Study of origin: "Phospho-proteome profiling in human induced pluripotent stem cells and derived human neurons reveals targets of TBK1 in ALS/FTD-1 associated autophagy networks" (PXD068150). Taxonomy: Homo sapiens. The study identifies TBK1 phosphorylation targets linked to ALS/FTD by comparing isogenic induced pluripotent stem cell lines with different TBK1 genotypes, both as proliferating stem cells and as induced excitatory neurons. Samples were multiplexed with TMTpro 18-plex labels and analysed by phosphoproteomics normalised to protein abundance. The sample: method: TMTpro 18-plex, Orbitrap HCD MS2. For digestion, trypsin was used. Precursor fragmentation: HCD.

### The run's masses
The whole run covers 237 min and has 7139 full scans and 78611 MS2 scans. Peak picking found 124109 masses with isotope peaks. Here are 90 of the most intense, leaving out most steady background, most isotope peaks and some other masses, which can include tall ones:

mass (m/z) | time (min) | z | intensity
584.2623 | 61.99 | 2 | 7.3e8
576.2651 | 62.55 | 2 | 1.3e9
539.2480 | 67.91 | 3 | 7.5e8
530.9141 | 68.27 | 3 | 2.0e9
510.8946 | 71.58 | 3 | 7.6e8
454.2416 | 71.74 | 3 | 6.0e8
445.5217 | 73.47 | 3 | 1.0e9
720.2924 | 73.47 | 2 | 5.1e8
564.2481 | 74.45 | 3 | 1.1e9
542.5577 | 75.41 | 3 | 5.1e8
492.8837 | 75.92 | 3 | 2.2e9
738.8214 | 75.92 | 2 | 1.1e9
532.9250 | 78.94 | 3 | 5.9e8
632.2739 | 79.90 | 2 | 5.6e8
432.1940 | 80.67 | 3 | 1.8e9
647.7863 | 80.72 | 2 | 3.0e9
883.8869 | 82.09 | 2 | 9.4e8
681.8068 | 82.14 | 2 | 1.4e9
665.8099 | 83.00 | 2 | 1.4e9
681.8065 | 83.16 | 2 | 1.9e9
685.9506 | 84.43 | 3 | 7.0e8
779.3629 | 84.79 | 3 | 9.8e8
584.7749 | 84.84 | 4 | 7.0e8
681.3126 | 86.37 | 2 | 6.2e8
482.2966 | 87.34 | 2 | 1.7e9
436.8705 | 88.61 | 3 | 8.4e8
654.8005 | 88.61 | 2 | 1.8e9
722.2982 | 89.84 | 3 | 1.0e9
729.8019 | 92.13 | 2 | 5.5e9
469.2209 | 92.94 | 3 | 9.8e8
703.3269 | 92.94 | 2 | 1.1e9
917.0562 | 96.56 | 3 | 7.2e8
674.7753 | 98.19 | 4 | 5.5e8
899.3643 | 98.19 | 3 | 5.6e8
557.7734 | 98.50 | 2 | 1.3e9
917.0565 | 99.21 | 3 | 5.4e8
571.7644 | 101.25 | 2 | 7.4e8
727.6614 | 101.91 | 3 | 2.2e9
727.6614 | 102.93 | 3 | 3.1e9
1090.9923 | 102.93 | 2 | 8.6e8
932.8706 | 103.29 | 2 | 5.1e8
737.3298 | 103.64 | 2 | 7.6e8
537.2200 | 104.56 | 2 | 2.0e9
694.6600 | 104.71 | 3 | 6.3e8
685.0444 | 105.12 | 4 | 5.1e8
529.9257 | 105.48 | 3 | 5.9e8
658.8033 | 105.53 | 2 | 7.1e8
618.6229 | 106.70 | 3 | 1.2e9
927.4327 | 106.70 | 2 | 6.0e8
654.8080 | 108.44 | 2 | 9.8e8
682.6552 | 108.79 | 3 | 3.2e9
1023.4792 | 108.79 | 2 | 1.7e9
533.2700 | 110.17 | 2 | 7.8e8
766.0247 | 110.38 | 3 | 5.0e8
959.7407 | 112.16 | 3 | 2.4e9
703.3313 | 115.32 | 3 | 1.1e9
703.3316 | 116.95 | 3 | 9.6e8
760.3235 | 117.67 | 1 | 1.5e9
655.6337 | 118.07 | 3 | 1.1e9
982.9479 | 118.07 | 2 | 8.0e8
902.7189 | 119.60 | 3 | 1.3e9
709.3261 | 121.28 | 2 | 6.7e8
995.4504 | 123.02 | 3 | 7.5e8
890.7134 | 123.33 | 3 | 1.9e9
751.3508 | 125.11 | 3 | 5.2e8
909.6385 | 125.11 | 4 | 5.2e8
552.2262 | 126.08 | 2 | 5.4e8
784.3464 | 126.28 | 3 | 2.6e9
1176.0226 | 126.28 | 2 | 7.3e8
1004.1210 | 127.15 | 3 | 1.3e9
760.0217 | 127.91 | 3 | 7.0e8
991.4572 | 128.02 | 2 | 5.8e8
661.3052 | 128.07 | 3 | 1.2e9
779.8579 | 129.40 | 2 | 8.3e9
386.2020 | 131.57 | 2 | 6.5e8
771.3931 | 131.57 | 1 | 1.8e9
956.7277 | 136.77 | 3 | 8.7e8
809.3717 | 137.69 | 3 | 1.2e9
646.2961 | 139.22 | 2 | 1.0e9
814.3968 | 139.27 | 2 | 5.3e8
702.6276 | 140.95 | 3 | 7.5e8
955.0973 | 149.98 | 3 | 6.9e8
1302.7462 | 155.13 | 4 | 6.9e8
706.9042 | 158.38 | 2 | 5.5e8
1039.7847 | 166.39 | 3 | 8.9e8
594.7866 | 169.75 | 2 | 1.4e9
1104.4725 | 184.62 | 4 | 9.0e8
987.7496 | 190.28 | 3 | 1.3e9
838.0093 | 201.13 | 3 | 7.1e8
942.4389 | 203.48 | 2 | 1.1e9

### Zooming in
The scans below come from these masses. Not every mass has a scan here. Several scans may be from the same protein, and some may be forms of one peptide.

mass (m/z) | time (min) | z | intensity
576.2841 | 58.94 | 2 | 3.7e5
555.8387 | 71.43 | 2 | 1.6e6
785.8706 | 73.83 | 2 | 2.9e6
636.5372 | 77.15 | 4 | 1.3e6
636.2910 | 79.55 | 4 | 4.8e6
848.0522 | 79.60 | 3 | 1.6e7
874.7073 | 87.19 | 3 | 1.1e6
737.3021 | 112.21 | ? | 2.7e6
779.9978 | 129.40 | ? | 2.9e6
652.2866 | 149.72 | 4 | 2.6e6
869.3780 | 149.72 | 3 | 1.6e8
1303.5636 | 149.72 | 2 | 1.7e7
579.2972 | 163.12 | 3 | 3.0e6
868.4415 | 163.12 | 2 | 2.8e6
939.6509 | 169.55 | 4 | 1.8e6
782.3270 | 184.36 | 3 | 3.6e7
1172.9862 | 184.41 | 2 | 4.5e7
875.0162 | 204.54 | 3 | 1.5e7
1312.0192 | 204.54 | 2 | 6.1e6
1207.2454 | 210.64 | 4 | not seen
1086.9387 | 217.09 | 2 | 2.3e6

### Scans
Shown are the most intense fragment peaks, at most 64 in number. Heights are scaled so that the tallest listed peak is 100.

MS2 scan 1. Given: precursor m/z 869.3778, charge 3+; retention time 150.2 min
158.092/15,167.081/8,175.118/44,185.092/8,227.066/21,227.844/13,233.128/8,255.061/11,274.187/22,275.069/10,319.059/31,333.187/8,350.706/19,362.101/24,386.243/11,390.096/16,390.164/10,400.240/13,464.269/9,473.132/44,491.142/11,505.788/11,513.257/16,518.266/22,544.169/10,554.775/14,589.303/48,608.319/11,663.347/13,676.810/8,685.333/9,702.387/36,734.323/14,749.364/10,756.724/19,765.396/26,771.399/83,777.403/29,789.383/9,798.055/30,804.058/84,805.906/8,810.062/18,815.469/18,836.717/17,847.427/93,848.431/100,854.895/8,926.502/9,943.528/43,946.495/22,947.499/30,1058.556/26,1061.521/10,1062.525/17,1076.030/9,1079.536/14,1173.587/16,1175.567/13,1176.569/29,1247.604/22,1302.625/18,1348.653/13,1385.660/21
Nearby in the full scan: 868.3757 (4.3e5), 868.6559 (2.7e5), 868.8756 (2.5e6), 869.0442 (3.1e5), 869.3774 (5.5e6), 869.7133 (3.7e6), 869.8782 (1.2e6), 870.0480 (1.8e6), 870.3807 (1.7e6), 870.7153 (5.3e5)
Marked peaks:
175.118 y1+
333.187 y3+
518.266 y5+
589.303 y6+
702.387 y7+
815.469 y8+
943.528 y9+
1058.556 y10+
1173.587 y11+
1302.625 y12+
158.092 y1-NH3+
926.502 y9-NH3+
1385.660 y13-H3PO4+
513.257 b6-H3PO4++
836.717 precursor-H3PO4+++
Top candidate: (+304.21)-S(+79.97)RTS(+79.97)VQT(+79.97)EDDQLIAGQSAR [0.45]; alternatively (+304.21)-S(+79.97)RT(+79.97)SVQT(+79.97)EDDQLIAGQSAR [0.25]; alternatively (+304.21)-SRT(+79.97)S(+79.97)VQT(+79.97)EDDQLIAGQSAR [0.25]
The doubt is over which residue is modified.
Source protein: Catenin alpha-1 (CTNNA1, P35221) (or a close relative)

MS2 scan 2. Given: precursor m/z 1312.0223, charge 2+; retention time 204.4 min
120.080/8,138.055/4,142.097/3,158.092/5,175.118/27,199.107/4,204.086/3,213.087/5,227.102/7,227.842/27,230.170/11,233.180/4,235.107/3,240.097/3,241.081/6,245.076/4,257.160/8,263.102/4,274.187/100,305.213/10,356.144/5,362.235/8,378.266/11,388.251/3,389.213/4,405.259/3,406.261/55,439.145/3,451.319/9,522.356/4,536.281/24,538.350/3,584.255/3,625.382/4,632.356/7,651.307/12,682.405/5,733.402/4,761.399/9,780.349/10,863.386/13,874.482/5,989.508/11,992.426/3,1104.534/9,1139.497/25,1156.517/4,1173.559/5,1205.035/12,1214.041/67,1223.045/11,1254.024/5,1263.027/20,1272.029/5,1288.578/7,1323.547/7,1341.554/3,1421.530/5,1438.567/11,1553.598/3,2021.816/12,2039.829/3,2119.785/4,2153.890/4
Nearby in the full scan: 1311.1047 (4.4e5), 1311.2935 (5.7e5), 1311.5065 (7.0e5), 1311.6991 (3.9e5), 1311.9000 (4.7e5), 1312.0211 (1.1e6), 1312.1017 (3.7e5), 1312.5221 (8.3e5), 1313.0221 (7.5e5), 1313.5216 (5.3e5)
Marked peaks:
175.118 y1+
274.187 y2+
389.213 y3+
536.281 y4+
651.307 y5+
780.349 y6+
406.261 b1+
632.356 b3+
761.399 b4+
874.482 b5+
989.508 b6+
1104.534 b7+
158.092 y1-NH3+
257.160 y2-NH3+
863.386 y7-H3PO4+
992.426 y8-H3PO4+
1139.497 y9-H3PO4+
1421.530 y11-H3PO4+
2119.785 y17-H3PO4+
1173.559 b8-H3PO4+
1288.578 b9-H3PO4+
378.266 a1+
733.402 a4+
1263.027 precursor-H3PO4++
199.107 PE-CO internal
227.102 PE internal
235.107 DF-CO internal
245.076 ED internal
263.102 DF internal
356.144 PEE internal
584.255 PEELD internal
120.080 Imm-F
305.213 cleaved tag
Top candidate: (+304.21)-TPEELDDS(+79.97)DFET(+79.97)EDFDVR [0.99]
Source protein: Catenin alpha-1 (CTNNA1, P35221)

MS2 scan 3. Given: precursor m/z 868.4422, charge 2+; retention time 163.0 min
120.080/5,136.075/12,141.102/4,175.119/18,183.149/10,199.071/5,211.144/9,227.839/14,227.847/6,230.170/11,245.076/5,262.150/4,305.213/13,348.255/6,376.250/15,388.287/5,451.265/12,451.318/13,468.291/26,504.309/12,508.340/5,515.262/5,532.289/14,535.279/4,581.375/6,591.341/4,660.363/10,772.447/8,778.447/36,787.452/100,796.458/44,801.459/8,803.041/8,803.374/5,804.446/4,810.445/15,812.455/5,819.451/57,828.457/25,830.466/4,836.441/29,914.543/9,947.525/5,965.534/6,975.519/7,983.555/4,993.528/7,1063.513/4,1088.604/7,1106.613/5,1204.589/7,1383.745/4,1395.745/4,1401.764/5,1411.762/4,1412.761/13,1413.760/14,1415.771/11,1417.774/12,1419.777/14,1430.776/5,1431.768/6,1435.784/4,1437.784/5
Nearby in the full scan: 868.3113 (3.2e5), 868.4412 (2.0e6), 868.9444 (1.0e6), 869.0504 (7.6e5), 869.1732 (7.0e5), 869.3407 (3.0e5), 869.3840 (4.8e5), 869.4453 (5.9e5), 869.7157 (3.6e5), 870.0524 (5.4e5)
Marked peaks:
175.119 y1+
532.289 y4+
376.250 b1+
504.309 b2+
591.341 b3+
1204.589 b8+
468.291 y4-CH4SO+
515.262 y4-NH3+
581.375 y5-CH4SO+
801.459 y7-CH4SO+
914.543 y8-CH4SO+
660.363 b4-H3PO4+
830.466 b6-H3PO4+
993.528 b7-H3PO4+
1106.613 b8-H3PO4+
348.255 a1+
819.451 precursor-H3PO4++
836.441 precursor-CH4SO++
136.075 Imm-Y
305.213 cleaved tag
Top candidate: (+304.21)-AQSS(+79.97)LGYIPLM(+15.99)R [0.95]
Source protein: Serine/threonine-protein kinase D2 (PRKD2, Q9BZL6)

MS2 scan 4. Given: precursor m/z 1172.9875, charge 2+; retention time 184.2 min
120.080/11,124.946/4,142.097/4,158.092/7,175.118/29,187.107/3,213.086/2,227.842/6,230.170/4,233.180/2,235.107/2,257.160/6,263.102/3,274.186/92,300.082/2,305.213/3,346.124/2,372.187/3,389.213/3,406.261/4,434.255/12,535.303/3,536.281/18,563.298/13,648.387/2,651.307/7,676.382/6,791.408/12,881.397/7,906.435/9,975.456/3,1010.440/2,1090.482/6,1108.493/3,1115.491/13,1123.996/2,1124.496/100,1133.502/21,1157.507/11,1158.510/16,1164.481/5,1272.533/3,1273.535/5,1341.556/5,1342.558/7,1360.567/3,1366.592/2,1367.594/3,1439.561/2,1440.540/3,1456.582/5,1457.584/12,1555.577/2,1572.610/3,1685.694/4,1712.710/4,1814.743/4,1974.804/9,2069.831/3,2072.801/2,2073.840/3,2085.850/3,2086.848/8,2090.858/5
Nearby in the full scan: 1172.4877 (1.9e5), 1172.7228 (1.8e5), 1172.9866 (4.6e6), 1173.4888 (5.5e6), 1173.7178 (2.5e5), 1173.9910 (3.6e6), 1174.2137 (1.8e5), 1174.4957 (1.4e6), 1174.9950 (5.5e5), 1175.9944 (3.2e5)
Relative to scan 2, the neutral mass is about 278.07 Da lighter. Shared peaks include scan 2's y1+, y2+, y3+, y4+ and y5+.
Marked peaks:
175.118 y1+
274.186 y2+
389.213 y3+
536.281 y4+
651.307 y5+
881.397 y7+
1010.440 y8+
1157.507 y9+
1272.533 y10+
434.255 b1+
563.298 b2+
676.382 b3+
791.408 b4+
906.435 b5+
158.092 y1-NH3+
257.160 y2-NH3+
372.187 y3-NH3+
1341.556 y11-H3PO4+
1456.582 y12-H3PO4+
975.456 b6-H3PO4+
1090.482 b7-H3PO4+
1366.592 b9-H3PO4+
406.261 a1+
535.303 a2+
648.387 a3+
1123.996 precursor-H3PO4++
235.107 DF-CO internal
263.102 DF internal
346.124 TED internal
120.080 Imm-F
305.213 cleaved tag
1158.510 y9+ 13C
1342.558 y11-H3PO4+ 13C
1367.594 b9-H3PO4+ 13C
Top candidate: (+304.21)-EELDDS(+79.97)DFETEDFDVR [0.99]
Source protein: Catenin alpha-1 (CTNNA1, P35221)

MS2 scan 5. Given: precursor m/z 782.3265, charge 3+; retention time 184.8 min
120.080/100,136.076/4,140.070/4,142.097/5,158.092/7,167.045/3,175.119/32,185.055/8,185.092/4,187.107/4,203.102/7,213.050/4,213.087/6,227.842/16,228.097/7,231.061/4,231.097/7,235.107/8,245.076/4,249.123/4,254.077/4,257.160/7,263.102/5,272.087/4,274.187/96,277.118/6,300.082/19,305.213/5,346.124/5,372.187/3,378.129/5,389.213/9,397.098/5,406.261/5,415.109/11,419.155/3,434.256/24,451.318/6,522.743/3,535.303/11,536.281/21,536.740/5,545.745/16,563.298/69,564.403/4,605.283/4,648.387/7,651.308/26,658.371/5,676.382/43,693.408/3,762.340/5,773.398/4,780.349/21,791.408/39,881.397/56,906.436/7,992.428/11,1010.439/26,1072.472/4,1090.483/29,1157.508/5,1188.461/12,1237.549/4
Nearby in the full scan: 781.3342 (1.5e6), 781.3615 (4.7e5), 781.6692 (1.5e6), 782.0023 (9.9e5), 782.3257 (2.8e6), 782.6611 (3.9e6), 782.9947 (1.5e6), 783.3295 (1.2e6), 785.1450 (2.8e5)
The same neutral mass as scan 4, at another charge. Shared peaks include scan 4's y1+, y2+, y3+, y4+, y5+, y7+, y8+ and y9+.
Marked peaks:
175.119 y1+
274.187 y2+
389.213 y3+
536.281 y4+
651.308 y5+
780.349 y6+
881.397 y7+
1010.439 y8+
1157.508 y9+
434.256 b1+
563.298 b2+
676.382 b3+
791.408 b4+
906.436 b5+
1188.461 b7+
158.092 y1-NH3+
257.160 y2-NH3+
372.187 y3-NH3+
762.340 y6-H2O+
992.428 y8-H2O+
658.371 b3-H2O+
773.398 b4-H2O+
1090.483 b7-H3PO4+
1237.549 b8-H3PO4+
406.261 a1+
535.303 a2+
648.387 a3+
203.102 ET-CO internal
213.087 ET-H2O internal
231.061 DD internal
231.097 ET internal
235.107 DF-CO internal
245.076 ED internal
249.123 FE-CO internal
263.102 DF internal
277.118 FE internal
346.124 TED internal
378.129 DFD internal
120.080 Imm-F
305.213 cleaved tag
Top candidate: (+304.21)-EELDDS(+79.97)DFETEDFDVR [0.99]
Source protein: Catenin alpha-1 (CTNNA1, P35221)

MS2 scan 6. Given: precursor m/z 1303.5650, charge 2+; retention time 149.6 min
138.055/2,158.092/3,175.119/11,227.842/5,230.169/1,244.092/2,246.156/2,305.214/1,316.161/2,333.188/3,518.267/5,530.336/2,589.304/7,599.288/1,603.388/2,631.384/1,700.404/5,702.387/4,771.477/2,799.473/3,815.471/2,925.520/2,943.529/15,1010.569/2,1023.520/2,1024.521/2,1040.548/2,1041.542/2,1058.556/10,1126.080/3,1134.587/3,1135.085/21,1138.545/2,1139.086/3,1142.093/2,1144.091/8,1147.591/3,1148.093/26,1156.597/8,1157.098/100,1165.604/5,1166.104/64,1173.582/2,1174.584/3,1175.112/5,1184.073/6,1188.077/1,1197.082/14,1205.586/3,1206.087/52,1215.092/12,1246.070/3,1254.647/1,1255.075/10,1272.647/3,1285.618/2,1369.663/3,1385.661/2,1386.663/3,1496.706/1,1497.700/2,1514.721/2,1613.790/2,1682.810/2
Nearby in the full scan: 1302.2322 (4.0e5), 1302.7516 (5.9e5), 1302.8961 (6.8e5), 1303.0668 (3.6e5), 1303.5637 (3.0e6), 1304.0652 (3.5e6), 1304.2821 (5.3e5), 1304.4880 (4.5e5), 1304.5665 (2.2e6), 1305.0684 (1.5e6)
Marked peaks:
175.119 y1+
246.156 y2+
333.188 y3+
518.267 y5+
589.304 y6+
702.387 y7+
815.471 y8+
943.529 y9+
1058.556 y10+
1173.582 y11+
158.092 y1-NH3+
316.161 y3-NH3+
925.520 y9-H2O+
1040.548 y10-H2O+
1385.661 y13-H3PO4+
530.336 b2-H3PO4+
631.384 b3-H3PO4+
305.214 cleaved tag
1041.542 y10-H2O+ 13C
1174.584 y11+ 13C
Top candidate: (+304.21)-S(+79.97)RTS(+79.97)VQT(+79.97)EDDQLIAGQSAR [0.70]; alternatively (+304.21)-SRT(+79.97)S(+79.97)VQT(+79.97)EDDQLIAGQSAR [0.10]; alternatively (+304.21)-S(+79.97)RT(+79.97)S(+79.97)VQTEDDQLIAGQSAR [0.10]; alternatively (+304.21)-S(+79.97)RT(+79.97)SVQT(+79.97)EDDQLIAGQSAR [0.05]
The doubt is over which residue is modified.
Source protein: Catenin alpha-1 (CTNNA1, P35221) (or a close relative)

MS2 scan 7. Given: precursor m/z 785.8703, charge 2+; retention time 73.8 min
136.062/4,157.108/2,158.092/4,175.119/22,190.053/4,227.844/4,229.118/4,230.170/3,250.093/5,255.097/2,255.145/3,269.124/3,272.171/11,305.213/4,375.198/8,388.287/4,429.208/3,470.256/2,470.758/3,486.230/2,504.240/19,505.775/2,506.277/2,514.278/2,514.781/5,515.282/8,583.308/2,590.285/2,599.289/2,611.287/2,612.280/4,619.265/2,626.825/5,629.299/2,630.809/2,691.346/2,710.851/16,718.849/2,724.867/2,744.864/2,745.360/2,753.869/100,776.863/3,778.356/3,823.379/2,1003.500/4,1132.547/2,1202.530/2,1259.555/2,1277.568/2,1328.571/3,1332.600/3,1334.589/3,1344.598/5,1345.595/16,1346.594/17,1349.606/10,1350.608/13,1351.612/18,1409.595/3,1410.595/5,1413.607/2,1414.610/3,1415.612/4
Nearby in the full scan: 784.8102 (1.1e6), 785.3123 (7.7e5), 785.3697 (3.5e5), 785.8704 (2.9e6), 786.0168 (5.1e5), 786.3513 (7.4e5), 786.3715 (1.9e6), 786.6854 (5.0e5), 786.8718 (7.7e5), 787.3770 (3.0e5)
Marked peaks:
175.119 y1+
375.198 y3+
504.240 y4+
619.265 y5+
583.308 y7++
626.825 y8++
691.346 y9++
190.053 b1+
157.108 y1-H2O+
158.092 y1-NH3+
486.230 y4-H2O+
255.097 b2-CH4SO+
1003.500 b6-CH4SO+
1132.547 b7-CH4SO+
753.869 precursor-CH4SO++
776.863 precursor-H2O++
305.213 cleaved tag
Top candidate: (+42.01)-M(+15.99)ESNK(+304.21)DEAER [0.99]
Source protein: DnaJ homolog subfamily B member 12 (DNAJB12, Q9NXW2)

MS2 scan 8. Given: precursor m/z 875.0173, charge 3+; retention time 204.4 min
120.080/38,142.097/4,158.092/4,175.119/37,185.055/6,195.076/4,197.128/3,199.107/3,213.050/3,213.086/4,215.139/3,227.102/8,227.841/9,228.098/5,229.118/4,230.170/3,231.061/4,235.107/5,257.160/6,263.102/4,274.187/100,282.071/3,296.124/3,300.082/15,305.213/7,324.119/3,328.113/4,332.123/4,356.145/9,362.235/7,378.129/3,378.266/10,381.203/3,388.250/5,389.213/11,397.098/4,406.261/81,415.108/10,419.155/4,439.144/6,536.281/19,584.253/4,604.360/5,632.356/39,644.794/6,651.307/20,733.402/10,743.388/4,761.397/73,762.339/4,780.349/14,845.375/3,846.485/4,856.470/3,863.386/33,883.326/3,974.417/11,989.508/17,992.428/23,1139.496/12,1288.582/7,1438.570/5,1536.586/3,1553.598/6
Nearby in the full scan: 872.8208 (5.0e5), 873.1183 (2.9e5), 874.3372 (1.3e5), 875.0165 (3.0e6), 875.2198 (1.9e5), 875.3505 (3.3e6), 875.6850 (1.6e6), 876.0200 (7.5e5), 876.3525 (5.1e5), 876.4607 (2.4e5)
The same neutral mass as scan 2, in a different charge state and at about the same time. Recurring here: that scan's b4+, b6+, y1+, y2+, y3+, y4+, y5+ and y6+.
Marked peaks:
175.119 y1+
274.187 y2+
389.213 y3+
536.281 y4+
651.307 y5+
780.349 y6+
406.261 b1+
632.356 b3+
761.397 b4+
989.508 b6+
158.092 y1-NH3+
257.160 y2-NH3+
762.339 y6-H2O+
863.386 y7-H3PO4+
992.428 y8-H3PO4+
1139.496 y9-H3PO4+
743.388 b4-H2O+
856.470 b5-H2O+
1288.582 b9-H3PO4+
378.266 a1+
604.360 a3+
733.402 a4+
199.107 PE-CO internal
227.102 PE internal
229.118 LD internal
231.061 DD internal
235.107 DF-CO internal
263.102 DF internal
356.145 PEE internal
378.129 DFD internal
584.253 PEELD internal
120.080 Imm-F
305.213 cleaved tag
Top candidate: (+304.21)-TPEELDDS(+79.97)DFET(+79.97)EDFDVR [0.99]
Source protein: Catenin alpha-1 (CTNNA1, P35221)

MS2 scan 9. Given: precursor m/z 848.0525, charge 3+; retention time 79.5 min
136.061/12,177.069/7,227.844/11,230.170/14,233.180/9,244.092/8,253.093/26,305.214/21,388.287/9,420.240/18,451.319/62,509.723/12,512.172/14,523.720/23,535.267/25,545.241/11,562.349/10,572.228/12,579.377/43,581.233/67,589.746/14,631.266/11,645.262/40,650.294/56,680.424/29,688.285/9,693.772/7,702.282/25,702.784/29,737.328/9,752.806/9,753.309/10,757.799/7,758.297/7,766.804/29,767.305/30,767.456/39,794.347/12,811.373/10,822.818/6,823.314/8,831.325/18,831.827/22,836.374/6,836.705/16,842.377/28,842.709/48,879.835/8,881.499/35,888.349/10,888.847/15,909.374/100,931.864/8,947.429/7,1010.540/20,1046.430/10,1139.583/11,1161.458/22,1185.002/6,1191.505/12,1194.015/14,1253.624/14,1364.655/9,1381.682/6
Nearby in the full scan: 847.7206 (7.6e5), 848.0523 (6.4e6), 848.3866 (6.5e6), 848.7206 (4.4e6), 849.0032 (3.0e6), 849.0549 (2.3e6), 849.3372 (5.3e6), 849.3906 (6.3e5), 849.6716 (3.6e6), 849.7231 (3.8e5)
Marked peaks:
451.319 y1+
579.377 y2+
680.424 y3+
767.456 y4+
881.499 y5+
1010.540 y6+
1139.583 y7+
1253.624 y8+
1381.682 y9+
420.240 b1+
535.267 b2+
650.294 b3+
737.328 b4+
794.347 b5+
909.374 b6+
1046.430 b7+
523.720 b7++
1161.458 b8+
581.233 b8++
645.262 b9++
702.282 b10++
766.804 b11++
831.325 b12++
888.349 b13++
931.864 b14++
562.349 y2-NH3+
1364.655 y9-NH3+
572.228 b8-H2O++
693.772 b10-NH3++
757.799 b11-H2O++
758.297 b11-NH3++
822.818 b12-NH3++
879.835 b13-NH3++
842.377 precursor-NH3+++
244.092 DQ internal
253.093 DH internal
305.214 cleaved tag
702.784 b10++ 13C
767.305 b11++ 13C
823.314 b12-NH3++ 13C
831.827 b12++ 13C
842.709 precursor-NH3+++ 13C
888.847 b13++ 13C
Top candidate: (+304.21)-DDDSGDHDQNEENSTQK(+304.21) [0.99]
Source protein: Eukaryotic translation initiation factor 4E type 2 (EIF4E2, O60573)

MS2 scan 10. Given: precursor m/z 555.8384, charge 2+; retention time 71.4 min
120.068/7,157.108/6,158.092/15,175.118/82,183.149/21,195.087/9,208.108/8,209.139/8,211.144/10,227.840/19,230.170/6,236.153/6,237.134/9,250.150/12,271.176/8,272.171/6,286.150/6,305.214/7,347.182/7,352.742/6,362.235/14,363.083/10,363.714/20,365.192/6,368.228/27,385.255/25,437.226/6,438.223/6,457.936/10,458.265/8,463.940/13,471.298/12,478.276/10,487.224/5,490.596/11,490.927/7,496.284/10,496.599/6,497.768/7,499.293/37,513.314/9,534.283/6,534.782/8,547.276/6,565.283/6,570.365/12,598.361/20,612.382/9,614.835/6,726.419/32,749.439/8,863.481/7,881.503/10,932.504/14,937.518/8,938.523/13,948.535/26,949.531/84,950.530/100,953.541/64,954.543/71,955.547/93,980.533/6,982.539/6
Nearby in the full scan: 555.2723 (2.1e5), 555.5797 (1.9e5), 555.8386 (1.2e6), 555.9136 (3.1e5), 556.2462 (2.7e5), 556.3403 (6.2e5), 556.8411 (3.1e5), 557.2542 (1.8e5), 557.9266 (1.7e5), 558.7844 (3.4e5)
Marked peaks:
175.118 y1+
385.255 y3+
513.314 y4+
612.382 y5+
749.439 y6+
362.235 b1+
499.293 b2+
598.361 b3+
726.419 b4+
363.714 b4++
157.108 y1-H2O+
158.092 y1-NH3+
271.176 y2-NH3+
368.228 y3-NH3+
496.284 y4-NH3+
471.298 a2+
570.365 a3+
365.192 HVQ internal
305.214 cleaved tag
Top candidate: (+304.21)-GHVQPIR [0.99]
Source protein: Putative ribosomal protein eS26-like (RPS26P11, Q5JNZ5) (or a close relative)

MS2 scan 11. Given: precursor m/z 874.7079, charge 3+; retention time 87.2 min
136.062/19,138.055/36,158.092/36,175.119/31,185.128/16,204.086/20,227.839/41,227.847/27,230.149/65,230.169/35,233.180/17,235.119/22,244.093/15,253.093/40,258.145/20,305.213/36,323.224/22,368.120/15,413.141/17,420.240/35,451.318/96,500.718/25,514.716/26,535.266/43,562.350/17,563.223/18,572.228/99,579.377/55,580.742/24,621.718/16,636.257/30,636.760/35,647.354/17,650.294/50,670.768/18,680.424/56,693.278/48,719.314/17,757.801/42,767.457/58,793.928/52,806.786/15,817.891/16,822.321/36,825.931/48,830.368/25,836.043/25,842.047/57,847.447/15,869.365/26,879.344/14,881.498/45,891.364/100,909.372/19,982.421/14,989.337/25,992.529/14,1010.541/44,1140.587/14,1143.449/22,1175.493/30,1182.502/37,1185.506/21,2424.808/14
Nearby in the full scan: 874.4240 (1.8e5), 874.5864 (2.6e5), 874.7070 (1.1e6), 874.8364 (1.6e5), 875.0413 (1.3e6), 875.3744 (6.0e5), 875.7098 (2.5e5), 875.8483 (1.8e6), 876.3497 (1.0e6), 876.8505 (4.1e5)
Relative to scan 9, this peptide measures about 79.97 Da heavier. The peaks in common include that scan's b2+, b3+, y1+, y2+, y3+, y4+, y5+ and y6+. Moved by the same mass, divided by the ion's charge: scan 9's b6+ to 989.337, b11++ to 806.786.
Marked peaks:
451.318 y1+
579.377 y2+
680.424 y3+
767.457 y4+
881.498 y5+
1010.541 y6+
420.240 b1+
535.266 b2+
650.294 b3+
989.337 b6+
806.786 b11++
562.350 y2-NH3+
992.529 y6-H2O+
719.314 b4-H3PO4+
891.364 b6-H3PO4+
514.716 b7-H3PO4++
1143.449 b8-H3PO4+
572.228 b8-H3PO4++
636.257 b9-H3PO4++
693.278 b10-H3PO4++
757.801 b11-H3PO4++
822.321 b12-H3PO4++
879.344 b13-H3PO4++
842.047 precursor-H3PO4+++
244.093 DQ internal
253.093 DH internal
368.120 DHD internal
305.213 cleaved tag
636.760 b9-H3PO4++ 13C
Top candidate: (+304.21)-DDDS(+79.97)GDHDQNEENSTQK(+304.21) [0.99]
Source protein: Eukaryotic translation initiation factor 4E type 2 (EIF4E2, O60573)

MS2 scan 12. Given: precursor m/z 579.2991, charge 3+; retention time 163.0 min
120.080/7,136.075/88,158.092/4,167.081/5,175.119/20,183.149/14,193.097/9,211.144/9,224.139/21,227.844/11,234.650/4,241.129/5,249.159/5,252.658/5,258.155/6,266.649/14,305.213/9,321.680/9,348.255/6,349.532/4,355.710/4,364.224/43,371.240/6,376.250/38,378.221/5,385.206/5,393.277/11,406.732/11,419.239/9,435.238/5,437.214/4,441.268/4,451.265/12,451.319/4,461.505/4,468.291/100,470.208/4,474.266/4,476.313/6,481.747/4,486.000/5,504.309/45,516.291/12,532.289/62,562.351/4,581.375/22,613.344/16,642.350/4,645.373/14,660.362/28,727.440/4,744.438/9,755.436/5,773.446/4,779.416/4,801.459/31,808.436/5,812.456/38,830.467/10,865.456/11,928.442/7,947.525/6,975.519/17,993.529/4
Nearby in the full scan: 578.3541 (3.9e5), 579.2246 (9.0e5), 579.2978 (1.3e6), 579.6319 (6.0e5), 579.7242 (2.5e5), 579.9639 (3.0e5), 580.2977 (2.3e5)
The same neutral mass as scan 3, in a different charge state and at about the same time. Recurring here: scan 3's b1+, b2+, y1+ and y4+.
Marked peaks:
175.119 y1+
435.238 y3+
532.289 y4+
266.649 y4++
645.373 y5+
808.436 y6+
865.456 y7+
376.250 b1+
504.309 b2+
928.442 b6+
158.092 y1-NH3+
258.155 y2-CH4SO+
371.240 y3-CH4SO+
468.291 y4-CH4SO+
234.650 y4-CH4SO++
581.375 y5-CH4SO+
744.438 y6-CH4SO+
801.459 y7-CH4SO+
660.362 b4-H3PO4+
773.446 b5-H3PO4+
830.467 b6-H3PO4+
993.529 b7-H3PO4+
348.255 a1+
476.313 a2+
183.149 IP-CO internal
211.144 IP internal
136.075 Imm-Y
305.213 cleaved tag
Top candidate: (+304.21)-AQSS(+79.97)LGYIPLM(+15.99)R [0.55]; alternatively (+304.21)-AQS(+79.97)SLGYIPLM(+15.99)R [0.40]
The doubt is over which residue is modified.
Source protein: Serine/threonine-protein kinase D2 (PRKD2, Q9BZL6)

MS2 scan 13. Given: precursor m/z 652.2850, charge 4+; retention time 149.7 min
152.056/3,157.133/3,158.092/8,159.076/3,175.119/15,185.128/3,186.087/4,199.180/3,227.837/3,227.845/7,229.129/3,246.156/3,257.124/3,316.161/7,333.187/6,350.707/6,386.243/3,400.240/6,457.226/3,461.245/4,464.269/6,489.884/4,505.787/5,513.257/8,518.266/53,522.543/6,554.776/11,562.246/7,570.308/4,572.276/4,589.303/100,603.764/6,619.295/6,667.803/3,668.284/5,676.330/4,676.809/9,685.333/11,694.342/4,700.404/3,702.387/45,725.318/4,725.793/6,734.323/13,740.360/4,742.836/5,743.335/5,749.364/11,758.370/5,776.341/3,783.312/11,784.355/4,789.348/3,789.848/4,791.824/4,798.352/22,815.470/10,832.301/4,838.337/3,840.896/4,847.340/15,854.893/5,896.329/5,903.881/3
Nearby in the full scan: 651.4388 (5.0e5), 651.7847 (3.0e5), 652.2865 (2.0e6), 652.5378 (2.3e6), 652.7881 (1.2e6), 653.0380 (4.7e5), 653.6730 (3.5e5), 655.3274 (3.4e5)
Marked peaks:
175.119 y1+
246.156 y2+
333.187 y3+
461.245 y4+
518.266 y5+
589.303 y6+
702.387 y7+
815.470 y8+
562.246 b6++
832.301 b10++
896.329 b11++
158.092 y1-NH3+
229.129 y2-NH3+
316.161 y3-NH3+
572.276 y6-NH3+
513.257 b6-H3PO4++
603.764 b7-H3PO4++
668.284 b8-H3PO4++
725.793 b9-H3PO4++
783.312 b10-H3PO4++
847.340 b11-H3PO4++
903.881 b12-H3PO4++
157.133 IA-CO internal
159.076 SA internal
185.128 IA internal
186.087 GQ internal
257.124 AGQ internal
Top candidate: (+304.21)-S(+79.97)RTS(+79.97)VQT(+79.97)EDDQLIAGQSAR [0.40]; alternatively (+304.21)-SRT(+79.97)S(+79.97)VQT(+79.97)EDDQLIAGQSAR [0.30]; alternatively (+304.21)-S(+79.97)RT(+79.97)SVQT(+79.97)EDDQLIAGQSAR [0.25]
The doubt is over which residue is modified.
Source protein: Catenin alpha-1 (CTNNA1, P35221) (or a close relative)

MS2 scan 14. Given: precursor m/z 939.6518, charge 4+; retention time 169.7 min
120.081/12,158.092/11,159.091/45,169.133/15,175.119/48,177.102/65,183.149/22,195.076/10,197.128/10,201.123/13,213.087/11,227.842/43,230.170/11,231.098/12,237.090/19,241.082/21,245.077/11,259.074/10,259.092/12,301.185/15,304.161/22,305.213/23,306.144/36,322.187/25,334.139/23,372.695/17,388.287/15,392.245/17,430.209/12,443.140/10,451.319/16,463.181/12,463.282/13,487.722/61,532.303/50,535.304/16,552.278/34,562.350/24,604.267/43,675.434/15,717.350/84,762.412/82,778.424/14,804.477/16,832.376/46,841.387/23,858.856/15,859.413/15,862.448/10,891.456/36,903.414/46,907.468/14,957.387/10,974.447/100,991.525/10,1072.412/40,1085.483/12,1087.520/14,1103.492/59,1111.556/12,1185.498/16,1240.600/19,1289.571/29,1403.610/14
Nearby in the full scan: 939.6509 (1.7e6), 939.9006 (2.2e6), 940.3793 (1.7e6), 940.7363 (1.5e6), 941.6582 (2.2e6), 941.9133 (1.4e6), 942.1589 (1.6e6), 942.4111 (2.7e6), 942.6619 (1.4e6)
Marked peaks: none
Top candidate: unidentified

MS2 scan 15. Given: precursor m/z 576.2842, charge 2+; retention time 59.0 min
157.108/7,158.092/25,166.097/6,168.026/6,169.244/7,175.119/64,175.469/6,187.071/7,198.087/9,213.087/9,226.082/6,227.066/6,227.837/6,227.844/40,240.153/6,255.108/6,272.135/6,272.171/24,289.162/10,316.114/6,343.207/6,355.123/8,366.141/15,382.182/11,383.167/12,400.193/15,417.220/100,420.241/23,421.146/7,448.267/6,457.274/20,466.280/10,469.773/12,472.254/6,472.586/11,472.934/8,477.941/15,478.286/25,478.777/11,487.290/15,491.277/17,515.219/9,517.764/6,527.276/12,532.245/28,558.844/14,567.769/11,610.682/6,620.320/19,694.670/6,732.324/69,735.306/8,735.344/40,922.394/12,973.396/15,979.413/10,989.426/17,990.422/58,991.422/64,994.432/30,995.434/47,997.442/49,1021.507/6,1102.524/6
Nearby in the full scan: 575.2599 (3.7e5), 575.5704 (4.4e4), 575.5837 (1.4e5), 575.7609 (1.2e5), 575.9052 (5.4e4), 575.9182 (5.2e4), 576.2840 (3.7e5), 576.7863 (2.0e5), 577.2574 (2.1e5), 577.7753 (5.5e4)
Marked peaks:
175.119 y1+
289.162 y2+
417.220 y3+
532.245 y4+
732.324 y6+
420.241 b1+
491.277 b2+
620.320 b3+
735.344 b4+
157.108 y1-H2O+
158.092 y1-NH3+
272.135 y2-NH3+
400.193 y3-NH3+
515.219 y4-NH3+
567.769 precursor-NH3++
316.114 AED internal
Top candidate: (+304.21)-DAEDQNR [0.99]
Source protein: BET1-like protein (BET1L, Q9NYM9)

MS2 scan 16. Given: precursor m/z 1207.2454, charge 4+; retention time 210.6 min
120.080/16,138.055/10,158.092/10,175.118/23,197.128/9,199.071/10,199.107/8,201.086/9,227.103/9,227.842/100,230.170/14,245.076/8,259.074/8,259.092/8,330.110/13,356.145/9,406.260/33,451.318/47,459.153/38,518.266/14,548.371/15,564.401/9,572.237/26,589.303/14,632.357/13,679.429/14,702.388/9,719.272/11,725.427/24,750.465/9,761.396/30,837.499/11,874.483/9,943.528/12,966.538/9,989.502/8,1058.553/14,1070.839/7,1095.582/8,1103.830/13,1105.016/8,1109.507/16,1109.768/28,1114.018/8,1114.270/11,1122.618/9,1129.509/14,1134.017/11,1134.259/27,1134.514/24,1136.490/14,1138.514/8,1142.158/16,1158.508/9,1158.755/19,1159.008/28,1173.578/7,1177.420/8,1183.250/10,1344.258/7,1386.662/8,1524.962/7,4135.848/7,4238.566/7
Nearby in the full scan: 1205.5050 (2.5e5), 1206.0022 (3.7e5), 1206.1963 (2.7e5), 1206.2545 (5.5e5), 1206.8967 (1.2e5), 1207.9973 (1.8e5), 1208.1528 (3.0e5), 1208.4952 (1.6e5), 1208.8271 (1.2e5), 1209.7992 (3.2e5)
Marked peaks:
175.118 y1+
518.266 y5+
589.303 y6+
702.388 y7+
943.528 y9+
1058.553 y10+
1173.578 y11+
406.260 b1+
632.357 b3+
761.396 b4+
874.483 b5+
989.502 b6+
158.092 y1-NH3+
356.145 PEE internal
120.080 Imm-F
Top candidate: (+304.21)-TPEELDDS(+79.97)DFETEDFDVRS(+79.97)RT(+79.97)S(+79.97)VQTEDDQLIAGQSAR [0.15]; alternatively (+304.21)-TPEELDDS(+79.97)DFET(+79.97)EDFDVRS(+79.97)RTS(+79.97)VQTEDDQLIAGQSAR [0.15]; alternatively (+304.21)-TPEELDDS(+79.97)DFETEDFDVRS(+79.97)RTS(+79.97)VQT(+79.97)EDDQLIAGQSAR [0.10]; alternatively (+304.21)-TPEELDDS(+79.97)DFET(+79.97)EDFDVRSRT(+79.97)S(+79.97)VQTEDDQLIAGQSAR [0.10]
The doubt is over which residue is modified.
Source protein: Catenin alpha-1 (CTNNA1, P35221), if the peptide is right

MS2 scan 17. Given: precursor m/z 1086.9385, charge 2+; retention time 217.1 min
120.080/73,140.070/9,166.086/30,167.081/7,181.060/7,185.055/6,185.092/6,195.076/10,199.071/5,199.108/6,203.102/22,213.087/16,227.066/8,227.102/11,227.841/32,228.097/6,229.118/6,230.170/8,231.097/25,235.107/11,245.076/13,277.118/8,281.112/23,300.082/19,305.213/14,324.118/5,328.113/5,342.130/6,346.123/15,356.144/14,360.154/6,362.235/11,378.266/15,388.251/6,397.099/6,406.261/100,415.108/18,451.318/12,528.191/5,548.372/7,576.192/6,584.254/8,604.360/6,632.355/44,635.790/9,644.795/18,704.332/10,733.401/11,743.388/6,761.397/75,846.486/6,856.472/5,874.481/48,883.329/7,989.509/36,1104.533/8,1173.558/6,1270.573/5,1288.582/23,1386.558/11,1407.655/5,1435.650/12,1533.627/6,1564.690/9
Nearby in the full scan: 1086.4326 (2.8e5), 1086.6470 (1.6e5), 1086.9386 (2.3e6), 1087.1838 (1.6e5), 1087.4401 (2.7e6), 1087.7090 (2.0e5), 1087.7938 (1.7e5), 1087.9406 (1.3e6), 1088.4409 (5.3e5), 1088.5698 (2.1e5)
Compared with scan 2, the neutral mass is about 450.17 Da lighter. Recurring here: that scan's b1+, b3+, b4+, b5+, b6+ and b7+.
Marked peaks:
166.086 y1+
281.112 y2+
406.261 b1+
632.355 b3+
761.397 b4+
874.481 b5+
989.509 b6+
1104.533 b7+
1386.558 b9+
1533.627 b10+
743.388 b4-H2O+
856.472 b5-H2O+
1173.558 b8-H3PO4+
1288.582 b9-H3PO4+
1435.650 b10-H3PO4+
1564.690 b11-H3PO4+
378.266 a1+
604.360 a3+
733.401 a4+
846.486 a5+
199.108 PE-CO internal
203.102 ET-CO internal
213.087 ET-H2O internal
227.066 ED-H2O internal
227.102 PE internal
229.118 LD internal
231.097 ET internal
245.076 ED internal
277.118 FE internal
328.113 TED-H2O internal
346.123 TED internal
356.144 PEE internal
584.254 PEELD internal
120.080 Imm-F
305.213 cleaved tag
Top candidate: (+304.21)-TPEELDDS(+79.97)DFETEDF [0.99]
Source protein: Catenin alpha-1 (CTNNA1, P35221)

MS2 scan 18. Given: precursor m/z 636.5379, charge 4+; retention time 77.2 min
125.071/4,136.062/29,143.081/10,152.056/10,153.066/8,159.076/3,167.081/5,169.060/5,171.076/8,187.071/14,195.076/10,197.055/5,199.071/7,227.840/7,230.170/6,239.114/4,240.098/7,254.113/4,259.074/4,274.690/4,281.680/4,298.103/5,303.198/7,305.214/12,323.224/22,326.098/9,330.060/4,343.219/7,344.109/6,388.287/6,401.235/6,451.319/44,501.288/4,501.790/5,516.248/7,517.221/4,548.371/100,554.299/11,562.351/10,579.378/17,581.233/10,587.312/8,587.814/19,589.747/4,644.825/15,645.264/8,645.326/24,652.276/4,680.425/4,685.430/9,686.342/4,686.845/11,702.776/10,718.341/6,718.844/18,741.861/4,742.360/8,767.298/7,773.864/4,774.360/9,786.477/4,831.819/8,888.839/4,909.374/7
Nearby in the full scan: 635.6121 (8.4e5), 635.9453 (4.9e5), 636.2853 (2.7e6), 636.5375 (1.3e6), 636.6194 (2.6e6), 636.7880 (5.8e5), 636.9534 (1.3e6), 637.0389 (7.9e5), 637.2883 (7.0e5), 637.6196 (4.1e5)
Compared with scan 9, the neutral mass is about 0.99 Da heavier. The peaks in common include that scan's b6+, b8++, b9++, y1+, y2+ and y3+. Shifted by that mass, divided by the ion's charge: scan 9's b10++ to 702.776, b11++ to 767.298, b12++ to 831.819, b13++ to 888.839.
Marked peaks:
451.319 y1+
579.378 y2+
680.425 y3+
909.374 b6+
581.233 b8++
645.264 b9++
702.776 b10++
767.298 b11++
831.819 b12++
888.839 b13++
562.351 y2-NH3+
281.680 y2-NH3++
305.214 cleaved tag
Top candidate: (+304.21)-DDDSGDHDQN(+0.98)EENSTQK(+304.21) [0.95]
Source protein: Eukaryotic translation initiation factor 4E type 2 (EIF4E2, O60573)

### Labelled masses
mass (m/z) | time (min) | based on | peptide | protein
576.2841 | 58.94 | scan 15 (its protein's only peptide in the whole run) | (+304.21)-DAEDQNR | BET1L (rests on one peptide)
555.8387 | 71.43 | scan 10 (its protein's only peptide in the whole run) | (+304.21)-GHVQPIR | RPS26P11 (or a close relative) (rests on one peptide)
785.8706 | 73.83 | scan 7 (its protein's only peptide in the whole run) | (+42.01)-M(+15.99)ESNK(+304.21)DEAER | DNAJB12 (rests on one peptide)
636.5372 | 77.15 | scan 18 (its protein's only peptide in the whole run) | (+304.21)-DDDSGDHDQN(+0.98)EENSTQK(+304.21) | EIF4E2 (rests on one peptide)
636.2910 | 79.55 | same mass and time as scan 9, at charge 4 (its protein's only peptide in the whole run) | (+304.21)-DDDSGDHDQNEENSTQK(+304.21) | EIF4E2 (rests on one peptide)
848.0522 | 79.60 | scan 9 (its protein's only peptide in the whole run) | (+304.21)-DDDSGDHDQNEENSTQK(+304.21) | EIF4E2 (rests on one peptide)
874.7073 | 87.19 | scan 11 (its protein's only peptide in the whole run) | (+304.21)-DDDS(+79.97)GDHDQNEENSTQK(+304.21) | EIF4E2 (rests on one peptide)
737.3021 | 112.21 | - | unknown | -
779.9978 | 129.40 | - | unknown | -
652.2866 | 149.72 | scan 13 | (+304.21)-S(+79.97)RTS(+79.97)VQT(+79.97)EDDQLIAGQSAR (site uncertain) | CTNNA1 (or a close relative)
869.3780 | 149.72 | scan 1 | (+304.21)-S(+79.97)RTS(+79.97)VQT(+79.97)EDDQLIAGQSAR (site uncertain) | CTNNA1 (or a close relative)
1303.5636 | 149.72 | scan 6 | (+304.21)-S(+79.97)RTS(+79.97)VQT(+79.97)EDDQLIAGQSAR (site uncertain) | CTNNA1 (or a close relative)
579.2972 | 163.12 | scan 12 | (+304.21)-AQSS(+79.97)LGYIPLM(+15.99)R (site uncertain) | PRKD2
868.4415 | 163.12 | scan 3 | (+304.21)-AQSS(+79.97)LGYIPLM(+15.99)R | PRKD2
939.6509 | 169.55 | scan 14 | unknown | -
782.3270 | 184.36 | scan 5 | (+304.21)-EELDDS(+79.97)DFETEDFDVR | CTNNA1
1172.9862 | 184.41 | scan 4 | (+304.21)-EELDDS(+79.97)DFETEDFDVR | CTNNA1
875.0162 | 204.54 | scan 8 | (+304.21)-TPEELDDS(+79.97)DFET(+79.97)EDFDVR | CTNNA1
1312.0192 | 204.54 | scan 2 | (+304.21)-TPEELDDS(+79.97)DFET(+79.97)EDFDVR | CTNNA1
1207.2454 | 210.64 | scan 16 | (+304.21)-TPEELDDS(+79.97)DFETEDFDVRS(+79.97)RT(+79.97)S(+79.97)VQTEDDQLIAGQSAR (only a guess) | CTNNA1, if the peptide is right
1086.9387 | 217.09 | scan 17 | (+304.21)-TPEELDDS(+79.97)DFETEDF | CTNNA1

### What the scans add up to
- Scans 1, 2, 4, 5, 6, 8, 13 and 17: 4 peptides of Catenin alpha-1 (CTNNA1, P35221). These scans cover residues 634-670 of its 906 residues. 1 of the peptides could also come from a close relative. Scan 16 may belong here too.